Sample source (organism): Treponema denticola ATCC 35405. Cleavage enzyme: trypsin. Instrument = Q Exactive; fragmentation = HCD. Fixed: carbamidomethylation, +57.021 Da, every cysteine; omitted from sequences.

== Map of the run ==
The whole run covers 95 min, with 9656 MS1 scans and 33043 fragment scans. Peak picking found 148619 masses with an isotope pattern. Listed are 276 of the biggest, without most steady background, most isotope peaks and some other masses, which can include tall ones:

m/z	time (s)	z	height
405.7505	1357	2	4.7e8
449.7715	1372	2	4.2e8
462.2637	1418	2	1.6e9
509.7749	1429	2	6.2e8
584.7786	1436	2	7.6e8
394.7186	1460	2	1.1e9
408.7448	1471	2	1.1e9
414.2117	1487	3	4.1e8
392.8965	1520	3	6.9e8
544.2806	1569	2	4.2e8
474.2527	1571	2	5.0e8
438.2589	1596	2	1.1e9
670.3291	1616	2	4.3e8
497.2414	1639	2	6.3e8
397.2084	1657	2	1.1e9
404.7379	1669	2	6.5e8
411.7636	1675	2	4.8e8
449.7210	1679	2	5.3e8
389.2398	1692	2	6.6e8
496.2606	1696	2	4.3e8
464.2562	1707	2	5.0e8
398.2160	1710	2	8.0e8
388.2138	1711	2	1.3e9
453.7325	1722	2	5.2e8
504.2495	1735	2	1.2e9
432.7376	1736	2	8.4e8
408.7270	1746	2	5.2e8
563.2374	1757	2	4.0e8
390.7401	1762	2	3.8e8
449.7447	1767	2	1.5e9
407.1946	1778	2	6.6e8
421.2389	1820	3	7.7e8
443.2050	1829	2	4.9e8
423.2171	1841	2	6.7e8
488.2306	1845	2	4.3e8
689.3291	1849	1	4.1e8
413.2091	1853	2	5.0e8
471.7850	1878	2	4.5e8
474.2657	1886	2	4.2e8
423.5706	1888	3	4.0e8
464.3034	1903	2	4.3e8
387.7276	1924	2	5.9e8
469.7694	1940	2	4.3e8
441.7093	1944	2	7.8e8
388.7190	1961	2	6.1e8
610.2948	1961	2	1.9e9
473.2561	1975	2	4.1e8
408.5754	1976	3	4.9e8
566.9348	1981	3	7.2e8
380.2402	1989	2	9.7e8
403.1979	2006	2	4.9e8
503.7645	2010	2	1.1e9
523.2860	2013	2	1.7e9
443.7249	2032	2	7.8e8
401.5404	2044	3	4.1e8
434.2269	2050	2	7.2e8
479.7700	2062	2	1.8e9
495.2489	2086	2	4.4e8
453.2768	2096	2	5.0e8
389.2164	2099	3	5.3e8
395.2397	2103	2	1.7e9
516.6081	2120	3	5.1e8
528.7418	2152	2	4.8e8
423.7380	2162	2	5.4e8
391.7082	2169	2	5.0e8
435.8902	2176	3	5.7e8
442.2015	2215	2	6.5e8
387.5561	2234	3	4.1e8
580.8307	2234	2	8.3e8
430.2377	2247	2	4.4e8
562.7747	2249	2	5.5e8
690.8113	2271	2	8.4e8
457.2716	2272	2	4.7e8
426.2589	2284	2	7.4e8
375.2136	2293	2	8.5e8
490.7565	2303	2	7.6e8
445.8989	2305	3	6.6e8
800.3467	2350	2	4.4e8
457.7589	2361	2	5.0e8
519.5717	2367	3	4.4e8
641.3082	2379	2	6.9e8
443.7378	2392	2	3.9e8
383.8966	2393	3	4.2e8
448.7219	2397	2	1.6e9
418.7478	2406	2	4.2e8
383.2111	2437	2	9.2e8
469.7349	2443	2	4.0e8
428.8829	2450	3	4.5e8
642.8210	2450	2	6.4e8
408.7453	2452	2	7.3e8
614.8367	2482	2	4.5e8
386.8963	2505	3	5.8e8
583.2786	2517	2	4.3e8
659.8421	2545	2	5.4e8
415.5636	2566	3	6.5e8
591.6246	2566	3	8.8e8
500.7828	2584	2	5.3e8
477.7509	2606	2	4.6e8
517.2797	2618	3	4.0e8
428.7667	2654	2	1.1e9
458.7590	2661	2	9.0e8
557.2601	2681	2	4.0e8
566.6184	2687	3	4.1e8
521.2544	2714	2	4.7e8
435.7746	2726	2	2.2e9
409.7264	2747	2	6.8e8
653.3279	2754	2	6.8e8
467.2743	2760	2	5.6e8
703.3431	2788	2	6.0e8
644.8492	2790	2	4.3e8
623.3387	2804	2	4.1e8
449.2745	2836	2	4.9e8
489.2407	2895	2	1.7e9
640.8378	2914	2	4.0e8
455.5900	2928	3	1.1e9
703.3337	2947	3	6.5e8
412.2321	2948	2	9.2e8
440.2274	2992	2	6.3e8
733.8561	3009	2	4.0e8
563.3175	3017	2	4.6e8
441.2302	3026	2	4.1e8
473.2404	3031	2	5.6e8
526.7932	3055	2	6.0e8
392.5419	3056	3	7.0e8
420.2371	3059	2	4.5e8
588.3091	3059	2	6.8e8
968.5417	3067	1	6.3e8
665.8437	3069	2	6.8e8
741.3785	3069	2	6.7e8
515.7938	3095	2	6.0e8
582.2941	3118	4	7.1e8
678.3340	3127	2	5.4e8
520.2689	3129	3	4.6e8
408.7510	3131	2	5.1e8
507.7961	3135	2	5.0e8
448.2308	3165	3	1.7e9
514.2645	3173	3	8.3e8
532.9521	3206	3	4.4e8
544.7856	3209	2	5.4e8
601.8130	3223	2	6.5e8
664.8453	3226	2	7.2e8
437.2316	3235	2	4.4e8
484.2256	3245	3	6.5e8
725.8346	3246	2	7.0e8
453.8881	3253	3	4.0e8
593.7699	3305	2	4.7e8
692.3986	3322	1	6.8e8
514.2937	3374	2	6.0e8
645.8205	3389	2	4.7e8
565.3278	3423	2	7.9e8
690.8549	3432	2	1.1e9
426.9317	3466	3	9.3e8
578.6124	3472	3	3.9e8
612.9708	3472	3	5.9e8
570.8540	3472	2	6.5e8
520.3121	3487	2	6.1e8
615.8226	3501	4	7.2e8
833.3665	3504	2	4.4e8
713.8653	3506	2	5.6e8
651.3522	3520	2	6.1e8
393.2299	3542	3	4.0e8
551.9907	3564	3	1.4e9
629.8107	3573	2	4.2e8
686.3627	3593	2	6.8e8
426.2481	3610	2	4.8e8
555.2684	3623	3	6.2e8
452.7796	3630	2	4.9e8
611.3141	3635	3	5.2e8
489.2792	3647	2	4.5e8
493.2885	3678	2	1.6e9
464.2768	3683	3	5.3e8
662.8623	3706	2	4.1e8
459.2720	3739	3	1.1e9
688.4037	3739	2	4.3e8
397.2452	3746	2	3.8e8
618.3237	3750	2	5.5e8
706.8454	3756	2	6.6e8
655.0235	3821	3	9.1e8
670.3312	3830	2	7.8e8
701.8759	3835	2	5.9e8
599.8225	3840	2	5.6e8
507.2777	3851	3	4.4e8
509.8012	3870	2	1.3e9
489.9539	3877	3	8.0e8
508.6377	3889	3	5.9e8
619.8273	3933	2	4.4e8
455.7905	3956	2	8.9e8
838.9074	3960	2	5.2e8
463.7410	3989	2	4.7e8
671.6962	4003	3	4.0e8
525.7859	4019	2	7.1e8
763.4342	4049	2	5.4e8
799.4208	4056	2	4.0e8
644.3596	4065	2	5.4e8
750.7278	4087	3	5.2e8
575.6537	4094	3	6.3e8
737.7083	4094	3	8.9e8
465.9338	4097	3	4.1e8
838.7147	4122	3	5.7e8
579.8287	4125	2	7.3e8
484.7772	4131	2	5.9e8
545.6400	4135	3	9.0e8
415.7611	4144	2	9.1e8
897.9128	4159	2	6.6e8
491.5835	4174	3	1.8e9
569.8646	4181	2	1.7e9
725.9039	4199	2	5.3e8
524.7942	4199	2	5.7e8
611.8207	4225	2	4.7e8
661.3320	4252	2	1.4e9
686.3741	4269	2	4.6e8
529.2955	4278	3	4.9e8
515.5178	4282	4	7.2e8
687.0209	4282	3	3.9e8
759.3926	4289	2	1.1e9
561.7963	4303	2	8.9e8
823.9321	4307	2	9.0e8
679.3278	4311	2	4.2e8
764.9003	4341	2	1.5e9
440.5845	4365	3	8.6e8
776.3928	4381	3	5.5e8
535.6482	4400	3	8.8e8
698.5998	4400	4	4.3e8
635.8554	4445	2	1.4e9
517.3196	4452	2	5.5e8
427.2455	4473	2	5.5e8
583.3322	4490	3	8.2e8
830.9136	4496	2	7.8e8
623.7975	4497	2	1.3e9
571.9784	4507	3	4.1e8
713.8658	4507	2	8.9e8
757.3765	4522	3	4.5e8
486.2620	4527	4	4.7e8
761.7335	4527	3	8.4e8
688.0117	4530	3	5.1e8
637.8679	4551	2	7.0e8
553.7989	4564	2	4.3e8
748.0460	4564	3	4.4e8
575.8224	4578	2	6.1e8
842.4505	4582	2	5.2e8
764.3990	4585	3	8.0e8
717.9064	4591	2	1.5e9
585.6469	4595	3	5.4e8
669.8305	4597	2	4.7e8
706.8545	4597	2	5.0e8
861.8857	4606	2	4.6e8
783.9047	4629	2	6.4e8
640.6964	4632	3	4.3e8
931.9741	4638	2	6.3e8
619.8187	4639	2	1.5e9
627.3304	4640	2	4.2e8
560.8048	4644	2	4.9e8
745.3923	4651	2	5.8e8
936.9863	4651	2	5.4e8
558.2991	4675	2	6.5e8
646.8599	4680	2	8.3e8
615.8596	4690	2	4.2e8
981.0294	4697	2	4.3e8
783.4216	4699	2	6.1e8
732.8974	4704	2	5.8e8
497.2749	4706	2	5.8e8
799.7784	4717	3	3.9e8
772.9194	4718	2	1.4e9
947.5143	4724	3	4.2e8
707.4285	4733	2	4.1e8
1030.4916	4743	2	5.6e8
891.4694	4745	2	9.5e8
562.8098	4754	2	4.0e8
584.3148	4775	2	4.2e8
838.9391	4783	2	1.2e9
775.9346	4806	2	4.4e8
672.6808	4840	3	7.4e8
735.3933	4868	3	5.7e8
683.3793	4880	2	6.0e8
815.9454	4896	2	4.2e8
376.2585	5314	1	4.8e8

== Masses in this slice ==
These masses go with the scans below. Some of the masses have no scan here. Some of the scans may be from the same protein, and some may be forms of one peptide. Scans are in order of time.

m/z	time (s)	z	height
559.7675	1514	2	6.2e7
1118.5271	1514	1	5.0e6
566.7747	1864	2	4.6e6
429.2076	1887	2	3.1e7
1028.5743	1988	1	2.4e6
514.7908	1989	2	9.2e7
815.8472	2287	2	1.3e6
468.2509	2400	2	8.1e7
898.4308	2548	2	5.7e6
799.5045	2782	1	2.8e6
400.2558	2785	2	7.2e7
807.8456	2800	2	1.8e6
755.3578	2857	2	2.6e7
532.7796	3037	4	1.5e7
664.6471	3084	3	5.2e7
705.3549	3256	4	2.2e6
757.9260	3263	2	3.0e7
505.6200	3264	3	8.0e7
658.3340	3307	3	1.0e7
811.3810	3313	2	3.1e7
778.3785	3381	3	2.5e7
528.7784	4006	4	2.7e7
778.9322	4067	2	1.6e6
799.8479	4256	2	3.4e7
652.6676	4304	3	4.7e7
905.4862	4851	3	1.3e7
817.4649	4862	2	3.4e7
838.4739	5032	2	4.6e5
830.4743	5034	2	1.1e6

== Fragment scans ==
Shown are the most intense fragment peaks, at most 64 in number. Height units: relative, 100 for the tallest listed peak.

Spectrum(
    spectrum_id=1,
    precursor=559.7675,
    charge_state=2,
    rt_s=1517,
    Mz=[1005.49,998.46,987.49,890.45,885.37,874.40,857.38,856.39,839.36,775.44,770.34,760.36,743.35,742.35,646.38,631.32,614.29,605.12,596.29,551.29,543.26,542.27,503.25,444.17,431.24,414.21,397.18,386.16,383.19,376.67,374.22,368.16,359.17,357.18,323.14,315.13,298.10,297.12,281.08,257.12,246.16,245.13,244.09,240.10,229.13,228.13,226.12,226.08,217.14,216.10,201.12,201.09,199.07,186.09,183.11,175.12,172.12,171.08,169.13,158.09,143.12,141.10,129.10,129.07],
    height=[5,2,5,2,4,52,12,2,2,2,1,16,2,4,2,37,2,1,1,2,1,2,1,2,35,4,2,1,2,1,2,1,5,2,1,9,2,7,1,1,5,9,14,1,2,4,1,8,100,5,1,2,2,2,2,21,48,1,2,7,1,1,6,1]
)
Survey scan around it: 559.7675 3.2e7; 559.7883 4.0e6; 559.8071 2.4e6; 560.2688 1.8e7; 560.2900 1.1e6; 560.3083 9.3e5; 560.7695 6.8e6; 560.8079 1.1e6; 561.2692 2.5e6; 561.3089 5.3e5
Assignments:
158.09	y1-17
175.12	y1
186.09	internal GQ
201.09	internal EA
216.10	internal NE-28
217.14	a2
226.08	internal NE-18
228.13	internal IN
229.13	y2-17
244.09	internal NE
245.13	b2
246.16	y2
257.12	internal GQA
297.12	internal NEA-18
315.13	internal NEA
357.18	internal INE
359.17	b3
374.22	y3
414.21	y4-17
431.24	y4
444.17	internal NEAE
542.27	y5-18
614.29	y6-17
631.32	y6
742.35	y7-18
760.36	y7
856.39	y8-18
857.38	y8-17
874.40	y8
987.49	y9
Match: MINEAEGQAR
Assignment confidence: very high, 99%
Runners-up: -

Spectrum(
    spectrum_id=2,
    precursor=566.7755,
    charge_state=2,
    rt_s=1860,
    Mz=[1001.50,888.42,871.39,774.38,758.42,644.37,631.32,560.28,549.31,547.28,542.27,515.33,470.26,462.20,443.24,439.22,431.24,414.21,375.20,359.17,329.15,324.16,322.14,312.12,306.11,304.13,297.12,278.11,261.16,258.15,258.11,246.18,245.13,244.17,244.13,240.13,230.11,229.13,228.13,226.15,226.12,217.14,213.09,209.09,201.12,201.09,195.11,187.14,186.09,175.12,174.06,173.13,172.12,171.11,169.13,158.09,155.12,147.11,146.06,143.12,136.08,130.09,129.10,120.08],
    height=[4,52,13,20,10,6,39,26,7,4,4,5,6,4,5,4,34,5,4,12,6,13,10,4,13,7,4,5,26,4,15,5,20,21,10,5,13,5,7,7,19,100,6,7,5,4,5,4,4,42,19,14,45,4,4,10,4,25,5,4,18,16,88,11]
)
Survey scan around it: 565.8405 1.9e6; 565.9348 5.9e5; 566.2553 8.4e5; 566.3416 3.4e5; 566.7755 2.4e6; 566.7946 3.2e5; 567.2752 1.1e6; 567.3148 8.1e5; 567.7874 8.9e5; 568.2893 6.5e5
Against scan 1, this peptide measures about 14.02 Da heavier. The peaks in common include scan 1's b2, b3, y1, y4 and y6. Moved by the same mass: that scan's y7 to 774.38, y8 to 888.42, y9 to 1001.50.
Assignments:
158.09	y1-17
175.12	y1
186.09	internal GQ
201.09	internal AE
217.14	a2
228.13	internal IN
229.13	y2-17
230.11	internal NE(+14.02)-28
245.13	b2
258.11	internal NE(+14.02)
329.15	internal NE(+14.02)A
359.17	b3
414.21	y4-17
431.24	y4
542.27	y5-18
560.28	y5
631.32	y6
774.38	y7
871.39	y8-17
888.42	y8
1001.50	y9
Match: MINE(+14.02)AEGQAR
Assignment confidence: high, 90%
Runners-up: -

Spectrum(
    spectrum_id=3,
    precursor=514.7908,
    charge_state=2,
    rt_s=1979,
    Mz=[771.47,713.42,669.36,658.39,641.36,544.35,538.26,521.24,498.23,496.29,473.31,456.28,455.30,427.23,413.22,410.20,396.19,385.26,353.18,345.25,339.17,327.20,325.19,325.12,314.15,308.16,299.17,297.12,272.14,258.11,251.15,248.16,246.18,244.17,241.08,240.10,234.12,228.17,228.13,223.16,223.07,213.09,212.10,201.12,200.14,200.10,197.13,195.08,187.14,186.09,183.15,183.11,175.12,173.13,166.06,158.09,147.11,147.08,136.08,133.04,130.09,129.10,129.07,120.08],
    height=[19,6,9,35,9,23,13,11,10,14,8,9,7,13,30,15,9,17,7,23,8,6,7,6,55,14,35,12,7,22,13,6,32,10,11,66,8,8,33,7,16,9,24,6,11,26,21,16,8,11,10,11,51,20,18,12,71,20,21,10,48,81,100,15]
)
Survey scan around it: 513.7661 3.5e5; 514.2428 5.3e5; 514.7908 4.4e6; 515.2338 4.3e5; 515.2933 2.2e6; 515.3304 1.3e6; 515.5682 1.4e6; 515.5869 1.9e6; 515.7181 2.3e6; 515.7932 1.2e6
Assignments:
129.10	y1-18
130.09	y1-17
147.11	y1
228.17	y2-18
240.10	b2-18
241.08	b2-17
246.18	y2
258.11	b2
299.17	internal INA
314.15	internal NAQ
327.20	internal QVV
345.25	y3
353.18	b3-18
413.22	internal NAQV
427.23	internal QINA
455.30	y4-18
456.28	y4-17
473.31	y4
538.26	b5-18
544.35	y5
641.36	y6-17
658.39	y6
771.47	y7
Match: EQINAQVVK
Assignment confidence: very high, 99%
Runners-up: -

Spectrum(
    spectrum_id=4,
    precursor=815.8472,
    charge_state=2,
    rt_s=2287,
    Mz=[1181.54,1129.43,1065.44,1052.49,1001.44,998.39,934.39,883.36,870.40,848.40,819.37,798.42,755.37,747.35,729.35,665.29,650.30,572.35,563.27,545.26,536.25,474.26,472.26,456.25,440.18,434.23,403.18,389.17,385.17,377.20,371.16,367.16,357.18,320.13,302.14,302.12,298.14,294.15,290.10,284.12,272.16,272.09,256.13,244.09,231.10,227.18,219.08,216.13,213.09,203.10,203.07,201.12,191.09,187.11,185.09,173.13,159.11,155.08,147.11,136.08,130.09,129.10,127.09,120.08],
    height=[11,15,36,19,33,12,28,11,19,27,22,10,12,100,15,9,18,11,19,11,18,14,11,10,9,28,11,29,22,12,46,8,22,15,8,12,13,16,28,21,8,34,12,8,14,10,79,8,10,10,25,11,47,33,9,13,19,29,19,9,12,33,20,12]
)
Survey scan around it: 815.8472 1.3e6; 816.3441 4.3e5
Assignments:
129.10	y1-18
130.09	y1-17
147.11	y1
159.11	a2
187.11	b2
272.09	internal SDS-18
284.12	b3-18
290.10	internal SDS
294.15	y2
302.14	b3
371.16	b4-18
389.17	b4
403.18	internal SDSI
472.26	y4-64
536.25	y4
665.29	y5
819.37	y7-64
883.36	y7
934.39	y8-64
998.39	y8
1065.44	y9-64
1129.43	y9
Match: VSDSIMDAM(+15.99)ENQM(+15.99)K
Assignment confidence: high, 90%
Runners-up: -

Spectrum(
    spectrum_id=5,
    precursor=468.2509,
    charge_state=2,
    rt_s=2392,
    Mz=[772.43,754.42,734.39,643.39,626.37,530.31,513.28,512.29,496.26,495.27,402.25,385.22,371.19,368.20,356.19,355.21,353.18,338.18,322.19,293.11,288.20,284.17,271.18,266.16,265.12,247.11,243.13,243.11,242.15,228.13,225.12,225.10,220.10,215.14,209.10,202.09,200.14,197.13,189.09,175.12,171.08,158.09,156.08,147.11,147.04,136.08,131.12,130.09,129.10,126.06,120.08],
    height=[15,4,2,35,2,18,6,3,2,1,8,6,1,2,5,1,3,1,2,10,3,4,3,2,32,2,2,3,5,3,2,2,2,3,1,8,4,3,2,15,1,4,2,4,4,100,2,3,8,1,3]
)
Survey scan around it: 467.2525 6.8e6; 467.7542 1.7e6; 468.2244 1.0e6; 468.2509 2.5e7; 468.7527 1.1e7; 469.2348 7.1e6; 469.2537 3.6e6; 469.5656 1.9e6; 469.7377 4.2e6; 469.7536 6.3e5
Assignments:
136.08	imm(Y)
158.09	y1-17
175.12	y1
200.14	internal NI-28
215.14	internal EI-28
225.12	internal EI-18
228.13	internal NI
242.15	internal IQ
243.11	internal QN
243.13	internal EI
265.12	a2
271.18	y2-17
288.20	y2
293.11	b2
353.18	internal EIQ-18
356.19	internal IQN
371.19	internal EIQ
385.22	y3-17
402.25	y3
512.29	y4-18
513.28	y4-17
530.31	y4
626.37	y5-17
643.39	y5
754.42	y6-18
772.43	y6
Match: YEIQNIR
Assignment confidence: very high, 99%
Runners-up: -

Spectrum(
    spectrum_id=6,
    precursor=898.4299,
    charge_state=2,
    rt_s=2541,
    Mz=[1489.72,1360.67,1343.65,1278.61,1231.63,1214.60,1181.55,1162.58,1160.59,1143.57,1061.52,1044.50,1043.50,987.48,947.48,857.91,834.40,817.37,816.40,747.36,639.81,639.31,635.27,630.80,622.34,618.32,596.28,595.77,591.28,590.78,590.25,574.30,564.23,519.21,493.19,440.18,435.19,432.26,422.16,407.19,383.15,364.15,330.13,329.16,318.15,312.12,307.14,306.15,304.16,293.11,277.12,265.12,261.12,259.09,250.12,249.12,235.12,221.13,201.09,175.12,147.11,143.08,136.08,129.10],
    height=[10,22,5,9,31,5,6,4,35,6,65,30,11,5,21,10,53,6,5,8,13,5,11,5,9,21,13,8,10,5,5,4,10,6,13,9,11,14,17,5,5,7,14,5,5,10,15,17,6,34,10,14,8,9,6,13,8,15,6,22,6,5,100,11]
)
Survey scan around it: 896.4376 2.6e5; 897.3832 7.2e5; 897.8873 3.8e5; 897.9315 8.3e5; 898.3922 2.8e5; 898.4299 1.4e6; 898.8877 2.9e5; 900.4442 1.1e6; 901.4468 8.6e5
Assignments:
136.08	imm(Y)
143.08	b2
175.12	y1
201.09	internal EA
259.09	internal EE
265.12	internal YE-28
293.11	internal YE
304.16	y2
306.15	b3
312.12	internal EEA-18
330.13	internal EEA
364.15	internal AYE
407.19	a4
422.16	internal YEE
432.26	y3
435.19	b4
493.19	internal AYEE
564.23	b5
618.32	y5
635.27	b6
747.36	y6
817.37	y7-17
834.40	y7
947.48	y8
1044.50	y9-17
1061.52	y9
1143.57	y10-17
1160.59	y10
1214.60	y11-17
1231.63	y11
1343.65	y12-17
1360.67	y12
1489.72	y13
Match: AAYEEAVNISEGEKER as its M+1 isotope
Assignment confidence: very high, 99%
Runners-up: -

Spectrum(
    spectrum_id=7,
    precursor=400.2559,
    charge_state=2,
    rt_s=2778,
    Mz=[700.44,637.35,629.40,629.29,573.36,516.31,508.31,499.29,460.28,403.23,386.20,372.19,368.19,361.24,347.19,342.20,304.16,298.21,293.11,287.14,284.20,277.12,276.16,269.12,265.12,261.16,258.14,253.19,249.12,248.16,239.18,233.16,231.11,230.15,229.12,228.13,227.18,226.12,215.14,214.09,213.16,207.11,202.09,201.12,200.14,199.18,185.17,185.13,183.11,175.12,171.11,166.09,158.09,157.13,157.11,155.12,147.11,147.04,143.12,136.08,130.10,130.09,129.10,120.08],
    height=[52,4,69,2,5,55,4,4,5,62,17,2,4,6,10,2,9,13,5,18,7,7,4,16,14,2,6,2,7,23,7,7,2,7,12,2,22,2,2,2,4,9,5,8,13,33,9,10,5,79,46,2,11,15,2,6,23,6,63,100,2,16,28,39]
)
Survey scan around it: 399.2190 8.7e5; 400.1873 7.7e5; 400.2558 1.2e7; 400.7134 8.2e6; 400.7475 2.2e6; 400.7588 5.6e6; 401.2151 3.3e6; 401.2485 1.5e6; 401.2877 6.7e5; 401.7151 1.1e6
Assignments:
143.12	a2
157.11	y1-18
157.13	internal AL-28
158.09	y1-17
171.11	b2
175.12	y1
185.13	internal AL
185.17	internal IV-28
199.18	internal LI-28
201.12	internal VE-28
213.16	internal IV
227.18	internal LI
229.12	internal VE
284.20	b3
287.14	y2-17
298.21	internal ALI
304.16	y2
342.20	internal IVE
386.20	y3-17
403.23	y3
499.29	y4-17
516.31	y4
629.40	y5
700.44	y6
Match: VALIVER
Assignment confidence: very high, 99%
Runners-up: -

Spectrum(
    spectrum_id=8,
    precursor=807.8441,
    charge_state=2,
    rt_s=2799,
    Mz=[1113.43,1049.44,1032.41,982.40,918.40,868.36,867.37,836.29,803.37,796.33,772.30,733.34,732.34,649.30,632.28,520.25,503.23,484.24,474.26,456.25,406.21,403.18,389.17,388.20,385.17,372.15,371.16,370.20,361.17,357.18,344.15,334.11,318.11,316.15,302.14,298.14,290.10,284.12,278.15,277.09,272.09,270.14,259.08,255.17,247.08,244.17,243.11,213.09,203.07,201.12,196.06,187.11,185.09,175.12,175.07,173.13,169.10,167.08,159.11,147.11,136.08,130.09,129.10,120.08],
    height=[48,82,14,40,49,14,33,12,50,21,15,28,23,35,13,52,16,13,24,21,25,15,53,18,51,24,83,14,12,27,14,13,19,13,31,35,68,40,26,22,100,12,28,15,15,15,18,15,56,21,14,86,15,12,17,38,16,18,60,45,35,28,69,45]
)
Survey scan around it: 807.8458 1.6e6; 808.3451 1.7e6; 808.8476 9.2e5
Against scan 4, the neutral mass is about 16.01 Da lighter. Recurring here: that scan's b2, b3, b4 and y1. Shifted by that mass: that scan's y4 to 520.25, y5 to 649.30, y7 to 867.37, y8 to 982.40, y9 to 1113.43.
Assignments:
129.10	y1-18
130.09	y1-17
147.11	y1
159.11	a2
169.10	b2-18
187.11	b2
272.09	internal SDS-18
278.15	y2
284.12	b3-18
290.10	internal SDS
298.14	internal DSI-18
302.14	b3
316.15	internal DSI
318.11	internal MDA
334.11	internal DAM(+15.99)
361.17	a4
371.16	b4-18
372.15	internal ENQ
388.20	y3-18
389.17	b4
403.18	internal SDSI
406.21	y3
484.24	b5-18
503.23	y4-17
520.25	y4
649.30	y5
732.34	y6-64
796.33	y6
803.37	y7-64
867.37	y7
918.40	y8-64
982.40	y8
1049.44	y9-64
1113.43	y9
Match: VSDSIMDAM(+15.99)ENQMK
Assignment confidence: very high, 99%
Runners-up: -

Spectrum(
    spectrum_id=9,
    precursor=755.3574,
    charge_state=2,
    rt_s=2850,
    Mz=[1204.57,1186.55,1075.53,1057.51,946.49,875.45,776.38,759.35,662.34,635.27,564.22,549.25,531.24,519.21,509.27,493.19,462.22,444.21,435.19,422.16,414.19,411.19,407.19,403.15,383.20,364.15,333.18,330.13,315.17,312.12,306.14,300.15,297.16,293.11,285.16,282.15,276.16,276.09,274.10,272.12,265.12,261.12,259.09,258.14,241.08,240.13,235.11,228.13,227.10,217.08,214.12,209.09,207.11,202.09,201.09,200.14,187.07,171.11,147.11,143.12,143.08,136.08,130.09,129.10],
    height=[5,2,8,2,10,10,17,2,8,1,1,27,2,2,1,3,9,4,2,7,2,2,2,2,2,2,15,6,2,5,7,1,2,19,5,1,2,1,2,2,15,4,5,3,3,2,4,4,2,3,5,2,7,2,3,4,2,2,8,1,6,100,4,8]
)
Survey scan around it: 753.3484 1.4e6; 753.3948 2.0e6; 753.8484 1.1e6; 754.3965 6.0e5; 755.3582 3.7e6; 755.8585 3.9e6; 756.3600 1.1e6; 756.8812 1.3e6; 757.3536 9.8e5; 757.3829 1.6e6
Assignments:
129.10	y1-18
130.09	y1-17
136.08	imm(Y)
143.08	b2
143.12	internal AV-28
147.11	y1
171.11	internal AV
187.07	internal EG
200.14	internal NI-28
201.09	internal EA
207.11	internal AY-28
214.12	internal VN
217.08	internal SE
228.13	internal NI
235.11	internal AY
241.08	internal EE-18
258.14	y2-18
259.09	internal EE
265.12	internal YE-28
274.10	internal SEG
276.16	y2
282.15	internal EAV-18
285.16	internal AVN
293.11	internal YE
300.15	internal EAV
306.14	b3
312.12	internal EEA-18
315.17	y3-18
330.13	internal EEA
333.18	y3
364.15	internal AYE
403.15	internal SEGE
407.19	a4
414.19	internal EAVN
422.16	internal YEE
435.19	b4
444.21	y4-18
462.22	y4
493.19	internal AYEE
531.24	y5-18
549.25	y5
564.22	b5
635.27	b6
662.34	y6
759.35	y7-17
776.38	y7
875.45	y8
946.49	y9
1057.51	y10-18
1075.53	y10
1186.55	y11-18
1204.57	y11
Match: AAYEEAVNISEGEK
Assignment confidence: very high, 99%
Runners-up: -

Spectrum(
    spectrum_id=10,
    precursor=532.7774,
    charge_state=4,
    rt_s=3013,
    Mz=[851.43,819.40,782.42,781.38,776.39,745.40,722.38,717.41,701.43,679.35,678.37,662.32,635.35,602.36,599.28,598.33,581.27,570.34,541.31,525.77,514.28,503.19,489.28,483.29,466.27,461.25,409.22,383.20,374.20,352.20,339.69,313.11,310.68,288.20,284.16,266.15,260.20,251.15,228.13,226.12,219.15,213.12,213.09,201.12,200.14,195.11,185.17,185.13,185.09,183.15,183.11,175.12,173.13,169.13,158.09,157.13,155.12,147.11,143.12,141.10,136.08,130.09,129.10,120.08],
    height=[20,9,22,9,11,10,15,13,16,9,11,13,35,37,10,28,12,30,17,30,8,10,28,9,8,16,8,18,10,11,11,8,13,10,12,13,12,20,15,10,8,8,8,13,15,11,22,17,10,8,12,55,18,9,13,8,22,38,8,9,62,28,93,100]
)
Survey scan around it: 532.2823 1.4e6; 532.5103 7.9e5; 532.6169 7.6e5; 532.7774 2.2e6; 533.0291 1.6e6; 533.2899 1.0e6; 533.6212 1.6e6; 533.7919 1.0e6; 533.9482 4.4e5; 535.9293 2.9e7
Assignments:
158.09	y1-17
175.12	y1
339.69	b6^2
374.20	b7-18^2
383.20	b7^2
409.22	internal IAHS
461.25	b9^2
466.27	y8^2
489.28	y4
525.77	b10^2
541.31	b5
602.36	y5
678.37	b6
701.43	y6
Match: RAEIAHSVGEM(+15.99)ETVINLSR
Assignment confidence: very high, 99%
Runners-up: -

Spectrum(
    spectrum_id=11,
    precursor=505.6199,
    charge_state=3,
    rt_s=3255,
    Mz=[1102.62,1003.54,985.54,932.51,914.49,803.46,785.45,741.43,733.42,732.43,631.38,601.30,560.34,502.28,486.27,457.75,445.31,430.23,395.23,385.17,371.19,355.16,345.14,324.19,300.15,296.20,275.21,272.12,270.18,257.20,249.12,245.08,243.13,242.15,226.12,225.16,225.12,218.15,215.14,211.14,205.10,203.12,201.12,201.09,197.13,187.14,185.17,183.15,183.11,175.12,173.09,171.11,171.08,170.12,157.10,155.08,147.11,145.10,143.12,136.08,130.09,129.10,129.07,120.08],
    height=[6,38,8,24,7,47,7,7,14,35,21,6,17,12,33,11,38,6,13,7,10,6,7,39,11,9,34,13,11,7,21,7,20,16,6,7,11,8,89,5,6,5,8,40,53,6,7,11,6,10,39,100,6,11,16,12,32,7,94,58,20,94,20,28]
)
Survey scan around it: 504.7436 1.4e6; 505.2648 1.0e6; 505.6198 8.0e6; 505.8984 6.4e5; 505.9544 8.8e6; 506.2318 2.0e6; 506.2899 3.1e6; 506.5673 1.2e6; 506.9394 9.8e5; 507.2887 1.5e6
Assignments:
129.10	y1-18
130.09	y1-17
147.11	y1
215.14	a2
225.12	b2-18
242.15	internal AVA
243.13	b2
257.20	y2-18
270.18	internal VAV
272.12	internal AEA
275.21	y2
300.15	internal VAE
324.19	b3-18
345.14	internal TADG
371.19	internal AVAE
395.23	b4-18
445.31	y4
457.75	y9-18^2
502.28	y10^2
560.34	y5
631.38	y6
732.43	y7
785.45	y8-18
803.46	y8
914.49	y9-18
932.51	y9
985.54	y10-18
1003.54	y10
1102.62	y11
Match: EIVAVAEATADGIKK
Assignment confidence: very high, 99%
Runners-up: -

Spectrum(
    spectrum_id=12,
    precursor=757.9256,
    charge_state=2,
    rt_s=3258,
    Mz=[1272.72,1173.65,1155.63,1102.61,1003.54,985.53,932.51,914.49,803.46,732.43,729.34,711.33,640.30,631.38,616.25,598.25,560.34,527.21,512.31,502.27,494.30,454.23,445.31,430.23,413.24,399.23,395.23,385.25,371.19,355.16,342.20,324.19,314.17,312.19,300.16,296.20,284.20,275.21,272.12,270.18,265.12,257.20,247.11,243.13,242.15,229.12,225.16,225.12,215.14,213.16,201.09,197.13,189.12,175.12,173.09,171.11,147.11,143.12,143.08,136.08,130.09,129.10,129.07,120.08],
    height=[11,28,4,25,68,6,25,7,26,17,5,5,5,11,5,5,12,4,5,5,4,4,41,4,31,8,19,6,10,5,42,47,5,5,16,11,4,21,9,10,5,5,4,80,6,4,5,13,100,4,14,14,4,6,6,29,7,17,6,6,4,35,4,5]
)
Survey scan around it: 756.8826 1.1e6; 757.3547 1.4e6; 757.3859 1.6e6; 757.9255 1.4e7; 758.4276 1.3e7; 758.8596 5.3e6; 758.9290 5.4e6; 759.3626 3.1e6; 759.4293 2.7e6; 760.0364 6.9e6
Same neutral mass as scan 11, at another charge and at about the same time. Recurring here: that scan's y5, y6, y7, y8, y9, y10, y10^2 and y11.
Assignments:
129.10	y1-18
130.09	y1-17
143.12	internal VA-28
147.11	y1
171.11	internal VA
173.09	internal AT
201.09	internal AE
213.16	internal IV
215.14	a2
225.12	b2-18
242.15	internal AVA
243.13	b2
257.20	y2-18
270.18	internal VAV
272.12	internal AEA
275.21	y2
284.20	internal IVA
300.16	internal VAE
324.19	b3-18
342.20	b3
371.19	internal AVAE
385.25	a4
395.23	b4-18
413.24	b4
445.31	y4
502.27	y10^2
512.31	b5
560.34	y5
631.38	y6
732.43	y7
803.46	y8
914.49	y9-18
932.51	y9
985.53	y10-18
1003.54	y10
1102.61	y11
1155.63	y12-18
1173.65	y12
1272.72	y13
Match: EIVAVAEATADGIKK
Assignment confidence: very high, 99%
Runners-up: -

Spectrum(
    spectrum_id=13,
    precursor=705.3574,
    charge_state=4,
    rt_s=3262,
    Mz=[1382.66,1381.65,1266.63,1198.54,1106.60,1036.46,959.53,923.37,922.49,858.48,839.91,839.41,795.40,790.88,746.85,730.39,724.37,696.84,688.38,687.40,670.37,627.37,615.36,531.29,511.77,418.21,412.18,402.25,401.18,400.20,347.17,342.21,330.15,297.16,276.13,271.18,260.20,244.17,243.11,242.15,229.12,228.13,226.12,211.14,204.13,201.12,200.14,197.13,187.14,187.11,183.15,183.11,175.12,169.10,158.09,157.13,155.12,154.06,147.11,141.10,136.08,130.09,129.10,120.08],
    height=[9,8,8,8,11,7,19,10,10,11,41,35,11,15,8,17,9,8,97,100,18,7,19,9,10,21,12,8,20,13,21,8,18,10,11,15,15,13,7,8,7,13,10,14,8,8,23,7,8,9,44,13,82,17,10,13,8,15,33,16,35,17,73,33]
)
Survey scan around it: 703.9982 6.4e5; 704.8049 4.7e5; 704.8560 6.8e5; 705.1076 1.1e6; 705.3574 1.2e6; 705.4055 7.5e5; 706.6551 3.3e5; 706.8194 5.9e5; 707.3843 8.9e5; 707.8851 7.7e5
Assignments:
120.08	imm(F)
158.09	y1-17
175.12	y1
243.11	b2
297.16	internal PAQ
402.25	y3
511.77	b9-18^2
615.36	y5
724.37	b6-17
730.39	y6
746.85	y12-17^2
790.88	y13^2
795.40	b7-17
839.41	y14^2
839.91	y14^2 iso1
858.48	y7
959.53	y8
1106.60	y9
1266.63	y10
1381.65	y11
1382.66	y11 iso1
Match: QNLKEQAIDVPAQDCFTKDNVQVR as its M+2 isotope
Assignment confidence: very high, 98%
Runners-up: -

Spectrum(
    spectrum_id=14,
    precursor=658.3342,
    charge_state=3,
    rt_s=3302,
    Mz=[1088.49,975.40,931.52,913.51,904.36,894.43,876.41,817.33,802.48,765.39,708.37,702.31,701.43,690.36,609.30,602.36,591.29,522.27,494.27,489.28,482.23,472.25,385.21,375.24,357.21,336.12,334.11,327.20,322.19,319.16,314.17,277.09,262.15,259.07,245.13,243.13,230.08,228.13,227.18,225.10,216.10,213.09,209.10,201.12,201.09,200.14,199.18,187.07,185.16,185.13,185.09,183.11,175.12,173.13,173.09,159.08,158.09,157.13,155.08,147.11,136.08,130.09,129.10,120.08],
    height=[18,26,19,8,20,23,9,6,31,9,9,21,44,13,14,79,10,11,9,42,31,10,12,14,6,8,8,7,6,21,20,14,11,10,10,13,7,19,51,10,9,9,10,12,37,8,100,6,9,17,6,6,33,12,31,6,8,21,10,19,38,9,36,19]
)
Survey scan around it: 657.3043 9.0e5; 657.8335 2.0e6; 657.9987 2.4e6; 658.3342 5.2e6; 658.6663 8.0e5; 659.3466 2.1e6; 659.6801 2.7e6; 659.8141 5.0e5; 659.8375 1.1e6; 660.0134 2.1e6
Assignments:
157.13	internal IA-28
158.09	y1-17
159.08	internal GE-28
173.09	a2
173.13	internal TV-28
175.12	y1
183.11	internal TV-18
185.13	internal IA
187.07	internal GE
200.14	internal IN-28
201.09	b2
201.12	internal TV
209.10	internal AH
225.10	internal HS
228.13	internal IN
243.13	internal EI
245.13	y2-17
259.07	internal EM(+15.99)-18
262.15	y2
277.09	internal EM(+15.99)
314.17	b3
322.19	internal IAH
327.20	internal VIN
334.11	internal GEM(+15.99)
357.21	a4
375.24	y3
385.21	b4
472.25	y4-17
489.28	y4
494.27	a5
522.27	b5
591.29	b6-18
602.36	y5
609.30	b6
690.36	b7-18
701.43	y6
708.37	b7
765.39	b8
802.48	y7
894.43	b9
913.51	y8-18
931.52	y8
Match: AEIAHSVGEM(+15.99)ETVINLSR as its M+1 isotope
Assignment confidence: very high, 99%
Runners-up: -

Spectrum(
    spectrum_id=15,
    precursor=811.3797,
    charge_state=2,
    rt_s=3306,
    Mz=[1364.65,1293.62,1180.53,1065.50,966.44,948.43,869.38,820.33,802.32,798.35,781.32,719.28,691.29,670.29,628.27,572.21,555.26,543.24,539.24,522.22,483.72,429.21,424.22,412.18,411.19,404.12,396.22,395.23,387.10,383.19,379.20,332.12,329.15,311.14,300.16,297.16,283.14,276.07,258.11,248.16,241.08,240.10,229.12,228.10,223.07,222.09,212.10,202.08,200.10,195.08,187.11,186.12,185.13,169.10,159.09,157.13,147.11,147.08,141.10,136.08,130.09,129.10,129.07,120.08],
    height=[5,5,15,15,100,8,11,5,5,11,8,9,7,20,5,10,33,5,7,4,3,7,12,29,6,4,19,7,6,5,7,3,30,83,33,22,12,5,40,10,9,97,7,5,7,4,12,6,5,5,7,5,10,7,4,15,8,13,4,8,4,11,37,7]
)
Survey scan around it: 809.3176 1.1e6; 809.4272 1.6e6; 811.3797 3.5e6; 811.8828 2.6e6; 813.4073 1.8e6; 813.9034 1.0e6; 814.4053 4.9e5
Assignments:
120.08	imm(F)
129.10	y1-18
130.09	y1-17
141.10	internal PA-28
147.11	y1
157.13	internal AI-28
169.10	internal PA
185.13	internal AI
200.10	internal QA
229.12	internal ID
240.10	b2-18
241.08	b2-17
248.16	y2
258.11	b2
276.07	internal DC
297.16	internal PAQ
300.16	internal AID
311.14	b3-18
329.15	b3
383.19	internal DVPA
395.23	y3
396.22	internal VPAQ
404.12	internal QDC
412.18	internal PAQD
424.22	b4-18
483.72	y8^2
539.24	b5-18
555.26	y4
572.21	internal PAQDC
670.29	y5
719.28	internal PAQDCF
781.32	y6-17
798.35	y6
869.38	y7
948.43	y8-18
966.44	y8
1065.50	y9
1180.53	y10
1293.62	y11
1364.65	y12
Match: EQAIDVPAQDCFTK
Assignment confidence: very high, 99%
Runners-up: -

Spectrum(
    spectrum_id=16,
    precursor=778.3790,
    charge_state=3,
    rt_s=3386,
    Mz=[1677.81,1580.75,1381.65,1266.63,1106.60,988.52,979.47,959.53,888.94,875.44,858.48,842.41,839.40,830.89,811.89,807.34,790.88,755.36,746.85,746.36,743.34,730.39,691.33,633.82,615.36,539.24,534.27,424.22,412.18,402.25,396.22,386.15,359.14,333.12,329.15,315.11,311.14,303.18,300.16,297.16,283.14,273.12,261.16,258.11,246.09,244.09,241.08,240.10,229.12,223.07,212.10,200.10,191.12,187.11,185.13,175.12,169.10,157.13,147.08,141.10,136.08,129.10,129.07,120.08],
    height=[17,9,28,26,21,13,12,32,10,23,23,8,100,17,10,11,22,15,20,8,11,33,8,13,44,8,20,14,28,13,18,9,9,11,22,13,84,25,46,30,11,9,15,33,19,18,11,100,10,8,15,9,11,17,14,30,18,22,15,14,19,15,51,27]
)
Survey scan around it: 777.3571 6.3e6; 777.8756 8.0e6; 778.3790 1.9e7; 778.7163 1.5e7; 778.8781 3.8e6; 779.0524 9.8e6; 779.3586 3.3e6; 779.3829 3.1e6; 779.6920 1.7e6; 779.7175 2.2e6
Compared with scan 15, the neutral mass is about 711.37 Da heavier. Shared peaks include that scan's b2 and b3. Shifted by that mass: scan 15's y1 to 858.48 (y7 here), y2 to 959.53 (y8 here), y3 to 1106.60 (y9 here), y4 to 1266.63 (y10 here), y5 to 1381.65 (y11 here).
Assignments:
120.08	imm(F)
141.10	internal PA-28
157.13	internal AI-28
169.10	internal PA
175.12	y1
185.13	internal AI
200.10	internal QA
229.12	internal ID
240.10	b2-18
241.08	b2-17
244.09	internal QD
258.11	b2
297.16	internal PAQ
300.16	internal AID
311.14	b3-18
329.15	b3
396.22	internal VPAQ
402.25	y3
412.18	internal PAQD
424.22	b4-18
539.24	b5-18
615.36	y5
633.82	y10^2
691.33	y11^2
730.39	y6
746.36	y12-18^2
746.85	y12-17^2
755.36	y12^2
790.88	y13^2
830.89	y14-17^2
839.40	y14^2
858.48	y7
888.94	y15^2
959.53	y8
1106.60	y9
1266.63	y10
1381.65	y11
1580.75	y13
1677.81	y14
Match: EQAIDVPAQDCFTKDNVQVR
Assignment confidence: very high, 99%
Runners-up: -

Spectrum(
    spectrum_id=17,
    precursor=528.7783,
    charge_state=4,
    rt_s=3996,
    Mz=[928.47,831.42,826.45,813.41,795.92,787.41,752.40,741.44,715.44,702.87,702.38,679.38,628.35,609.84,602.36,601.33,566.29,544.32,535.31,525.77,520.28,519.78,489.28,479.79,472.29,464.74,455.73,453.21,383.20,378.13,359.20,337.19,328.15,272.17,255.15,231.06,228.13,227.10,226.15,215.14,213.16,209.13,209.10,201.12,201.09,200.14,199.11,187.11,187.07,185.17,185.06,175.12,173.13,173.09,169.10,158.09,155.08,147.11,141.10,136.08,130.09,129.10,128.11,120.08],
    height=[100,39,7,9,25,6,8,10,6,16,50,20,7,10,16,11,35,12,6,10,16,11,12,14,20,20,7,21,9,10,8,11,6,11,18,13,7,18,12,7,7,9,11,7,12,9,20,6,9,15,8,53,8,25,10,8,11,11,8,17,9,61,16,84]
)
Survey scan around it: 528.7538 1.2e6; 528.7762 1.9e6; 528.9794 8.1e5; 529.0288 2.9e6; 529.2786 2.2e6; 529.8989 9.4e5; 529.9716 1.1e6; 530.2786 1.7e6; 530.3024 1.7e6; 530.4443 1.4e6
Assignments: none made
Match: no confident match

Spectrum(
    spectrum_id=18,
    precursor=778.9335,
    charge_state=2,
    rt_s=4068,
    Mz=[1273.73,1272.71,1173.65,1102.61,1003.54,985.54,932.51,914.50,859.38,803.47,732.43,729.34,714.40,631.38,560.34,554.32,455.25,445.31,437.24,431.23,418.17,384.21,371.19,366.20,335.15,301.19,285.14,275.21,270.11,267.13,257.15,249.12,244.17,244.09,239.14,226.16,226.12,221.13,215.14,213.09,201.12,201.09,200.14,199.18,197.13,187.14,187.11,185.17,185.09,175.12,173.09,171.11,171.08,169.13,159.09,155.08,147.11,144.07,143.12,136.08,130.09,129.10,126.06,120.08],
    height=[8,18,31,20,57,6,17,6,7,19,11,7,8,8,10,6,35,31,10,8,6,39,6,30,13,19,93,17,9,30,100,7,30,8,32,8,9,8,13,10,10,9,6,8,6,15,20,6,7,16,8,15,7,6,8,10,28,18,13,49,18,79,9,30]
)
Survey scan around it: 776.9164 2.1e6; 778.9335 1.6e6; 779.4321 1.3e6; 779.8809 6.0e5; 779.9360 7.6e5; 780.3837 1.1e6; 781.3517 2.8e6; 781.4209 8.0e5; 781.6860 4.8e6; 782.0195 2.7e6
Compared with scan 11, this peptide measures about 42.01 Da heavier. The peaks in common include that scan's y4, y5, y6, y7, y8, y9, y10 and y11. Shifted by that mass: that scan's b2 to 285.14.
Assignments:
129.10	y1-18
130.09	y1-17
143.12	internal VA-28
144.07	a1
147.11	y1
155.08	internal AT-18
171.11	internal VA
173.09	internal AT
201.09	internal AE
244.09	internal ADG
257.15	a2
267.13	b2-18
275.21	y2
285.14	b2
366.20	b3-18
371.19	internal AVAE
384.21	b3
437.24	b4-18
445.31	y4
455.25	b4
554.32	b5
560.34	y5
631.38	y6
732.43	y7
803.47	y8
914.50	y9-18
932.51	y9
985.54	y10-18
1003.54	y10
1102.61	y11
1173.65	y12
1272.71	y13
Match: (+42.01)-EIVAVAEATADGIKK
Assignment confidence: moderate, 80%
Runners-up: other (very low, 20%)

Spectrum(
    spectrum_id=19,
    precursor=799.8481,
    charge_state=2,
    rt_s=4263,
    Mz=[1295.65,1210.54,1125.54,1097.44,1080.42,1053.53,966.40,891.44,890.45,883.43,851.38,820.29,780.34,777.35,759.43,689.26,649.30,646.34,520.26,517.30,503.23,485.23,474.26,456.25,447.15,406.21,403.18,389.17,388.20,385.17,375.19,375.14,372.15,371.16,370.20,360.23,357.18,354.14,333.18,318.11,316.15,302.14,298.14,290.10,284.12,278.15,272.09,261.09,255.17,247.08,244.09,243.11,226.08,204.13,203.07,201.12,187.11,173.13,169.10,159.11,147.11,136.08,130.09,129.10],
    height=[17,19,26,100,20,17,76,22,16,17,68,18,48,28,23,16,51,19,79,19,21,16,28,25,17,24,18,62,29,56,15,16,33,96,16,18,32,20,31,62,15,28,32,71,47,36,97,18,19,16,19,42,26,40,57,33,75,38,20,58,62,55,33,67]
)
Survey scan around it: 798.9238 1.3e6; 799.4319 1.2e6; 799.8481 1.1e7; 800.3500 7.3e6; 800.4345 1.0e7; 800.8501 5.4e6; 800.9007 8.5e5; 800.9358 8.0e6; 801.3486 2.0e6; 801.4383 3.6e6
Compared with scan 8, this peptide measures about 15.99 Da lighter. The peaks in common include scan 8's b2, b3, b4, y1, y2, y3, y4 and y5. Moved by the same mass: scan 8's y6 to 780.34, y7 to 851.38, y8 to 966.40, y9 to 1097.44.
Assignments:
129.10	y1-18
130.09	y1-17
147.11	y1
159.11	a2
169.10	b2-18
173.13	internal SI-28
187.11	b2
201.12	internal SI
203.07	internal SD
226.08	internal EN-18
243.11	internal NQ
244.09	internal EN
247.08	internal MD
261.09	internal ME
272.09	internal SDS-18
278.15	y2
284.12	b3-18
290.10	internal SDS
298.14	internal DSI-18
302.14	b3
316.15	internal DSI
318.11	internal MDA
354.14	internal ENQ-18
371.16	b4-18
372.15	internal ENQ
388.20	y3-18
389.17	b4
403.18	internal SDSI
406.21	y3
447.15	internal DAME
503.23	y4-17
520.26	y4
649.30	y5
780.34	y6
851.38	y7
966.40	y8
1080.42	y9-17
1097.44	y9
1210.54	y10
Match: VSDSIMDAMENQMK
Assignment confidence: very high, 99%
Runners-up: -

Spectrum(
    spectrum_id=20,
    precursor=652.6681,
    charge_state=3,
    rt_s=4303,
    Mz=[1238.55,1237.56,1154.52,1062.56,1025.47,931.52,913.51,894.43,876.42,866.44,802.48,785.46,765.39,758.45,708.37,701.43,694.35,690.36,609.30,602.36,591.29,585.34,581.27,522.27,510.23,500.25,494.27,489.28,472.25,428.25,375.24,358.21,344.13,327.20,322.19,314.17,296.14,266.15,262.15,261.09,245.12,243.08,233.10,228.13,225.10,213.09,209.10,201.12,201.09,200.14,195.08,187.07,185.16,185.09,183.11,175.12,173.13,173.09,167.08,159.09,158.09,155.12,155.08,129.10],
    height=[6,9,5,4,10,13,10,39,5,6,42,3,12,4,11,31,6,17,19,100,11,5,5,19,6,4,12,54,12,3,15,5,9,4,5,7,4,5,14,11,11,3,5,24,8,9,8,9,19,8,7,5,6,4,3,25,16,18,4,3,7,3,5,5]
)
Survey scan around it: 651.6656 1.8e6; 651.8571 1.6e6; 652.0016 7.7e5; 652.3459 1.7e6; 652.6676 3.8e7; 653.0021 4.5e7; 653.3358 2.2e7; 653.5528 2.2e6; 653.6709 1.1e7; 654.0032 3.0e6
Relative to scan 10, the neutral mass is about 172.10 Da lighter. Recurring here: scan 10's y1, y4, y5 and y6.
Assignments:
158.09	y1-17
173.09	a2
173.13	internal TV-28
175.12	y1
183.11	internal TV-18
187.07	internal GE
200.14	internal IN-28
201.09	b2
201.12	internal TV
209.10	internal AH
225.10	internal HS
228.13	internal IN
233.10	internal EM-28
243.08	internal EM-18
245.12	y2-17
261.09	internal EM
262.15	y2
296.14	internal AHS
314.17	b3
322.19	internal IAH
327.20	internal VIN
358.21	y3-17
375.24	y3
428.25	internal TVIN
472.25	y4-17
489.28	y4
494.27	a5
522.27	b5
585.34	y5-17
591.29	b6-18
602.36	y5
609.30	b6
690.36	b7-18
701.43	y6
708.37	b7
765.39	b8
785.46	y7-17
802.48	y7
866.44	a9
876.42	b9-18
894.43	b9
913.51	y8-18
931.52	y8
1025.47	b10
1062.56	y9
1154.52	b11
1237.56	b12-18
Match: AEIAHSVGEMETVINLSR
Assignment confidence: very high, 99%
Runners-up: -

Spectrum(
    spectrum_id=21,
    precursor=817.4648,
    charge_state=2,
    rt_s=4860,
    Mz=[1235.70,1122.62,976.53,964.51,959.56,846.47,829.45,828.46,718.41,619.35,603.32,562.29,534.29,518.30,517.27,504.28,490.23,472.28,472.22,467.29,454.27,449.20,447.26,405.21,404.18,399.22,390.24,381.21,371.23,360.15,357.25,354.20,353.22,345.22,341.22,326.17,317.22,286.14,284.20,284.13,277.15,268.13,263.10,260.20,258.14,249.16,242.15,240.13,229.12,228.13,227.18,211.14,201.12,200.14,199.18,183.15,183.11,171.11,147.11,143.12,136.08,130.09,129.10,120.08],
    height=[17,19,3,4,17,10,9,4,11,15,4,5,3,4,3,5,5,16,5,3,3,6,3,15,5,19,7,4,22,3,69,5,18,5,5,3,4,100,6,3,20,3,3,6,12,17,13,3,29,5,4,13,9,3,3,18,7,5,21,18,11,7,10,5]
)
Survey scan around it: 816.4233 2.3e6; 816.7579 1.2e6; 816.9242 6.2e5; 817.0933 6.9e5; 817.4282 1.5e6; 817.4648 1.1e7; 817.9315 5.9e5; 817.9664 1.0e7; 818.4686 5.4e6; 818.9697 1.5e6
Assignments:
120.08	imm(F)
129.10	y1-18
130.09	y1-17
136.08	imm(Y)
143.12	internal GI-28
147.11	y1
171.11	internal GI
183.15	internal PI-28
199.18	internal IL-28
200.14	internal QV-28
201.12	a2
211.14	internal PI
227.18	internal IL
228.13	internal QV
229.12	b2
242.15	internal LQ
249.16	internal LY-28
258.14	a3
260.20	y2
263.10	internal FD
268.13	b3-18
277.15	internal LY
284.20	internal GIL
286.14	b3
326.17	internal DPI
341.22	internal LQV
357.25	y3
360.15	internal FDP
371.23	a4
381.21	b4-18
390.24	internal ILY
399.22	b4
405.21	internal YLQ
447.26	internal GILY
454.27	y4-18
472.28	y4
490.23	internal QVFD
504.28	internal YLQV
518.30	internal LYLQ
619.35	y5
718.41	y6
828.46	y7-18
829.45	y7-17
846.47	y7
959.56	y8
1122.62	y9
1235.70	y10
Match: IDGILYLQVFDPIK
Assignment confidence: very high, 99%
Runners-up: -

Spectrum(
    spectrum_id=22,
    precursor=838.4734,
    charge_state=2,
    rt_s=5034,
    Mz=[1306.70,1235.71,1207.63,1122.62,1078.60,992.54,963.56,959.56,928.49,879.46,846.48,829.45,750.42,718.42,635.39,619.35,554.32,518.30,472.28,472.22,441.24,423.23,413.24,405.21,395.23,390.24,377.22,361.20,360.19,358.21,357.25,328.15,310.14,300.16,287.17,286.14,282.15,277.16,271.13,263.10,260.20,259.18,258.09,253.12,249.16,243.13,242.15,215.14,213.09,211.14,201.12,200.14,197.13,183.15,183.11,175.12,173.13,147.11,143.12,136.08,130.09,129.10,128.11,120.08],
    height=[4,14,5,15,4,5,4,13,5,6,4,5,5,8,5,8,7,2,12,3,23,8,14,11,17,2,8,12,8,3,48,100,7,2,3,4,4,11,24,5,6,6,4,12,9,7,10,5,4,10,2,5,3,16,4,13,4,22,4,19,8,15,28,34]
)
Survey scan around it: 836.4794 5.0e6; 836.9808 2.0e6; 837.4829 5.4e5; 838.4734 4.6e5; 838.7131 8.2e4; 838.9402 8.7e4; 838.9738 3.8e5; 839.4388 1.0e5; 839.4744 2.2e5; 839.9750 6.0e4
Against scan 21, the neutral mass is about 42.02 Da heavier. The peaks in common include scan 21's y3, y4, y5, y6, y7, y8, y9 and y10. Moved by the same mass: scan 21's b2 to 271.13, b3 to 328.15, b4 to 441.24.
Assignments:
120.08	imm(F)
128.11	a1
129.10	y1-18
130.09	y1-17
136.08	imm(Y)
147.11	y1
183.15	internal PI-28
211.14	internal PI
213.09	internal DP
242.15	internal LQ
243.13	a2
249.16	internal LY-28
253.12	b2-18
260.20	y2
263.10	internal FD
271.13	b2
277.16	internal LY
286.14	internal DGI
300.16	a3
310.14	b3-18
328.15	b3
357.25	y3
390.24	internal ILY
405.21	internal YLQ
413.24	a4
423.23	b4-18
441.24	b4
472.28	y4
518.30	internal LYLQ
554.32	b5
619.35	y5
718.42	y6
846.48	y7
959.56	y8
1122.62	y9
1235.71	y10
Match: (+42.01)-IDGILYLQVFDPIK
Assignment confidence: high, 85%
Runners-up: other (very low, 15%)

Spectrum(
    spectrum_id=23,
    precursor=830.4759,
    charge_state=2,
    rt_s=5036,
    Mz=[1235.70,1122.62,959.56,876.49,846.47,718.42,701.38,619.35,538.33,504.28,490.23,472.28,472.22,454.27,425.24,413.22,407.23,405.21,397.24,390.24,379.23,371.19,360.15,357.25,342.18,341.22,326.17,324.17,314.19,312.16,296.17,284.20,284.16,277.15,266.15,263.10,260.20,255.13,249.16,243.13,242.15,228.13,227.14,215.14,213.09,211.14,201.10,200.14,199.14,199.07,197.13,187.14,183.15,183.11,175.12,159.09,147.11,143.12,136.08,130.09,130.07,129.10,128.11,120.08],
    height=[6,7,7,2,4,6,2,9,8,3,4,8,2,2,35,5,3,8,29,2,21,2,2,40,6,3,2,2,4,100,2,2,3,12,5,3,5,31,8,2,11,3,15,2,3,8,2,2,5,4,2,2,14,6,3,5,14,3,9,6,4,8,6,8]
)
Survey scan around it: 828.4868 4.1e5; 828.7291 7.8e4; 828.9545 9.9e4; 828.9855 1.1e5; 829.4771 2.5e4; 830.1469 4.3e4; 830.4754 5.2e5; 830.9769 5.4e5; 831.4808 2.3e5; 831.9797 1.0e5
Against scan 21, the neutral mass is about 26.02 Da heavier. The peaks in common include scan 21's y3, y4, y5, y6, y7, y8, y9 and y10. Shifted by that mass: that scan's b2 to 255.13, b3 to 312.16, b4 to 425.24.
Assignments:
120.08	imm(F)
129.10	y1-18
130.09	y1-17
136.08	imm(Y)
147.11	y1
183.15	internal PI-28
200.14	internal QV-28
211.14	internal PI
213.09	internal DP
227.14	a2
228.13	internal QV
242.15	internal LQ
249.16	internal LY-28
255.13	b2
260.20	y2
263.10	internal FD
277.15	internal LY
284.16	a3
284.20	internal GIL
312.16	b3
326.17	internal DPI
341.22	internal LQV
357.25	y3
360.15	internal FDP
390.24	internal ILY
397.24	a4
405.21	internal YLQ
407.23	b4-18
425.24	b4
454.27	y4-18
472.28	y4
490.23	internal QVFD
504.28	internal YLQV
538.33	b5
619.35	y5
701.38	b6
718.42	y6
846.47	y7
959.56	y8
1122.62	y9
1235.70	y10
Match: (+26.02)-IDGILYLQVFDPIK
Assignment confidence: high, 90%
Runners-up: -

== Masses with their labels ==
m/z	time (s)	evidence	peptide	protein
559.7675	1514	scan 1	MINEAEGQAR	SPFH domain/Band 7 family protein (Q73PU2)
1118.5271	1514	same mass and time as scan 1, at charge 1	MINEAEGQAR	SPFH domain/Band 7 family protein (Q73PU2)
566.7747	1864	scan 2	MINE(+14.02)AEGQAR	SPFH domain/Band 7 family protein (Q73PU2)
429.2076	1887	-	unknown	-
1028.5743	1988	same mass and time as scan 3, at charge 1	EQINAQVVK	SPFH domain/Band 7 family protein (Q73PU2)
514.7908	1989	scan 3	EQINAQVVK	SPFH domain/Band 7 family protein (Q73PU2)
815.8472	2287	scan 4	VSDSIMDAM(+15.99)ENQM(+15.99)K	SPFH domain/Band 7 family protein (Q73PU2)
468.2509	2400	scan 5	YEIQNIR	SPFH domain/Band 7 family protein (Q73PU2)
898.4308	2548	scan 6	AAYEEAVNISEGEKER as its M+1 isotope	SPFH domain/Band 7 family protein (Q73PU2)
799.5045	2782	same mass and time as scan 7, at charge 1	VALIVER	SPFH domain/Band 7 family protein (Q73PU2)
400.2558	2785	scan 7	VALIVER	SPFH domain/Band 7 family protein (Q73PU2)
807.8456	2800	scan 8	VSDSIMDAM(+15.99)ENQMK	SPFH domain/Band 7 family protein (Q73PU2)
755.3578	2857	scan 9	AAYEEAVNISEGEK	SPFH domain/Band 7 family protein (Q73PU2)
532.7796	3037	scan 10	RAEIAHSVGEM(+15.99)ETVINLSR	SPFH domain/Band 7 family protein (Q73PU2)
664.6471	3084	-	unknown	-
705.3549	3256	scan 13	QNLKEQAIDVPAQDCFTKDNVQVR as its M+2 isotope	SPFH domain/Band 7 family protein (Q73PU2)
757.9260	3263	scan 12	EIVAVAEATADGIKK	SPFH domain/Band 7 family protein (Q73PU2)
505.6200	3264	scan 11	EIVAVAEATADGIKK	SPFH domain/Band 7 family protein (Q73PU2)
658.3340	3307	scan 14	AEIAHSVGEM(+15.99)ETVINLSR as its M+1 isotope	SPFH domain/Band 7 family protein (Q73PU2)
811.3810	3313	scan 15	EQAIDVPAQDCFTK	SPFH domain/Band 7 family protein (Q73PU2)
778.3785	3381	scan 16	EQAIDVPAQDCFTKDNVQVR	SPFH domain/Band 7 family protein (Q73PU2)
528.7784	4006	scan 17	unknown	-
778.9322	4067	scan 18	(+42.01)-EIVAVAEATADGIKK (uncertain)	SPFH domain/Band 7 family protein (Q73PU2), if the peptide is right
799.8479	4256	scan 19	VSDSIMDAMENQMK	SPFH domain/Band 7 family protein (Q73PU2)
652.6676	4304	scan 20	AEIAHSVGEMETVINLSR	SPFH domain/Band 7 family protein (Q73PU2)
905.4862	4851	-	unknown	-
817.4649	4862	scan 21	IDGILYLQVFDPIK	SPFH domain/Band 7 family protein (Q73PU2)
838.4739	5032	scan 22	(+42.01)-IDGILYLQVFDPIK	SPFH domain/Band 7 family protein (Q73PU2)
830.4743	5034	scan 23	(+26.02)-IDGILYLQVFDPIK	SPFH domain/Band 7 family protein (Q73PU2)

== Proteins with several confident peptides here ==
- Scans 1, 2, 3, 4, 5, 6, 7, 8, 9, 10, 11, 12, 13, 14, 15, 16, 19, 20, 21, 22 and 23: 14 peptides of SPFH domain/Band 7 family protein (TDE_0704, Q73PU2). These scans cover residues 33-39, 65-102, 139-147, 163-183 and 189-248 of its 305 residues. Scan 18 may belong here too.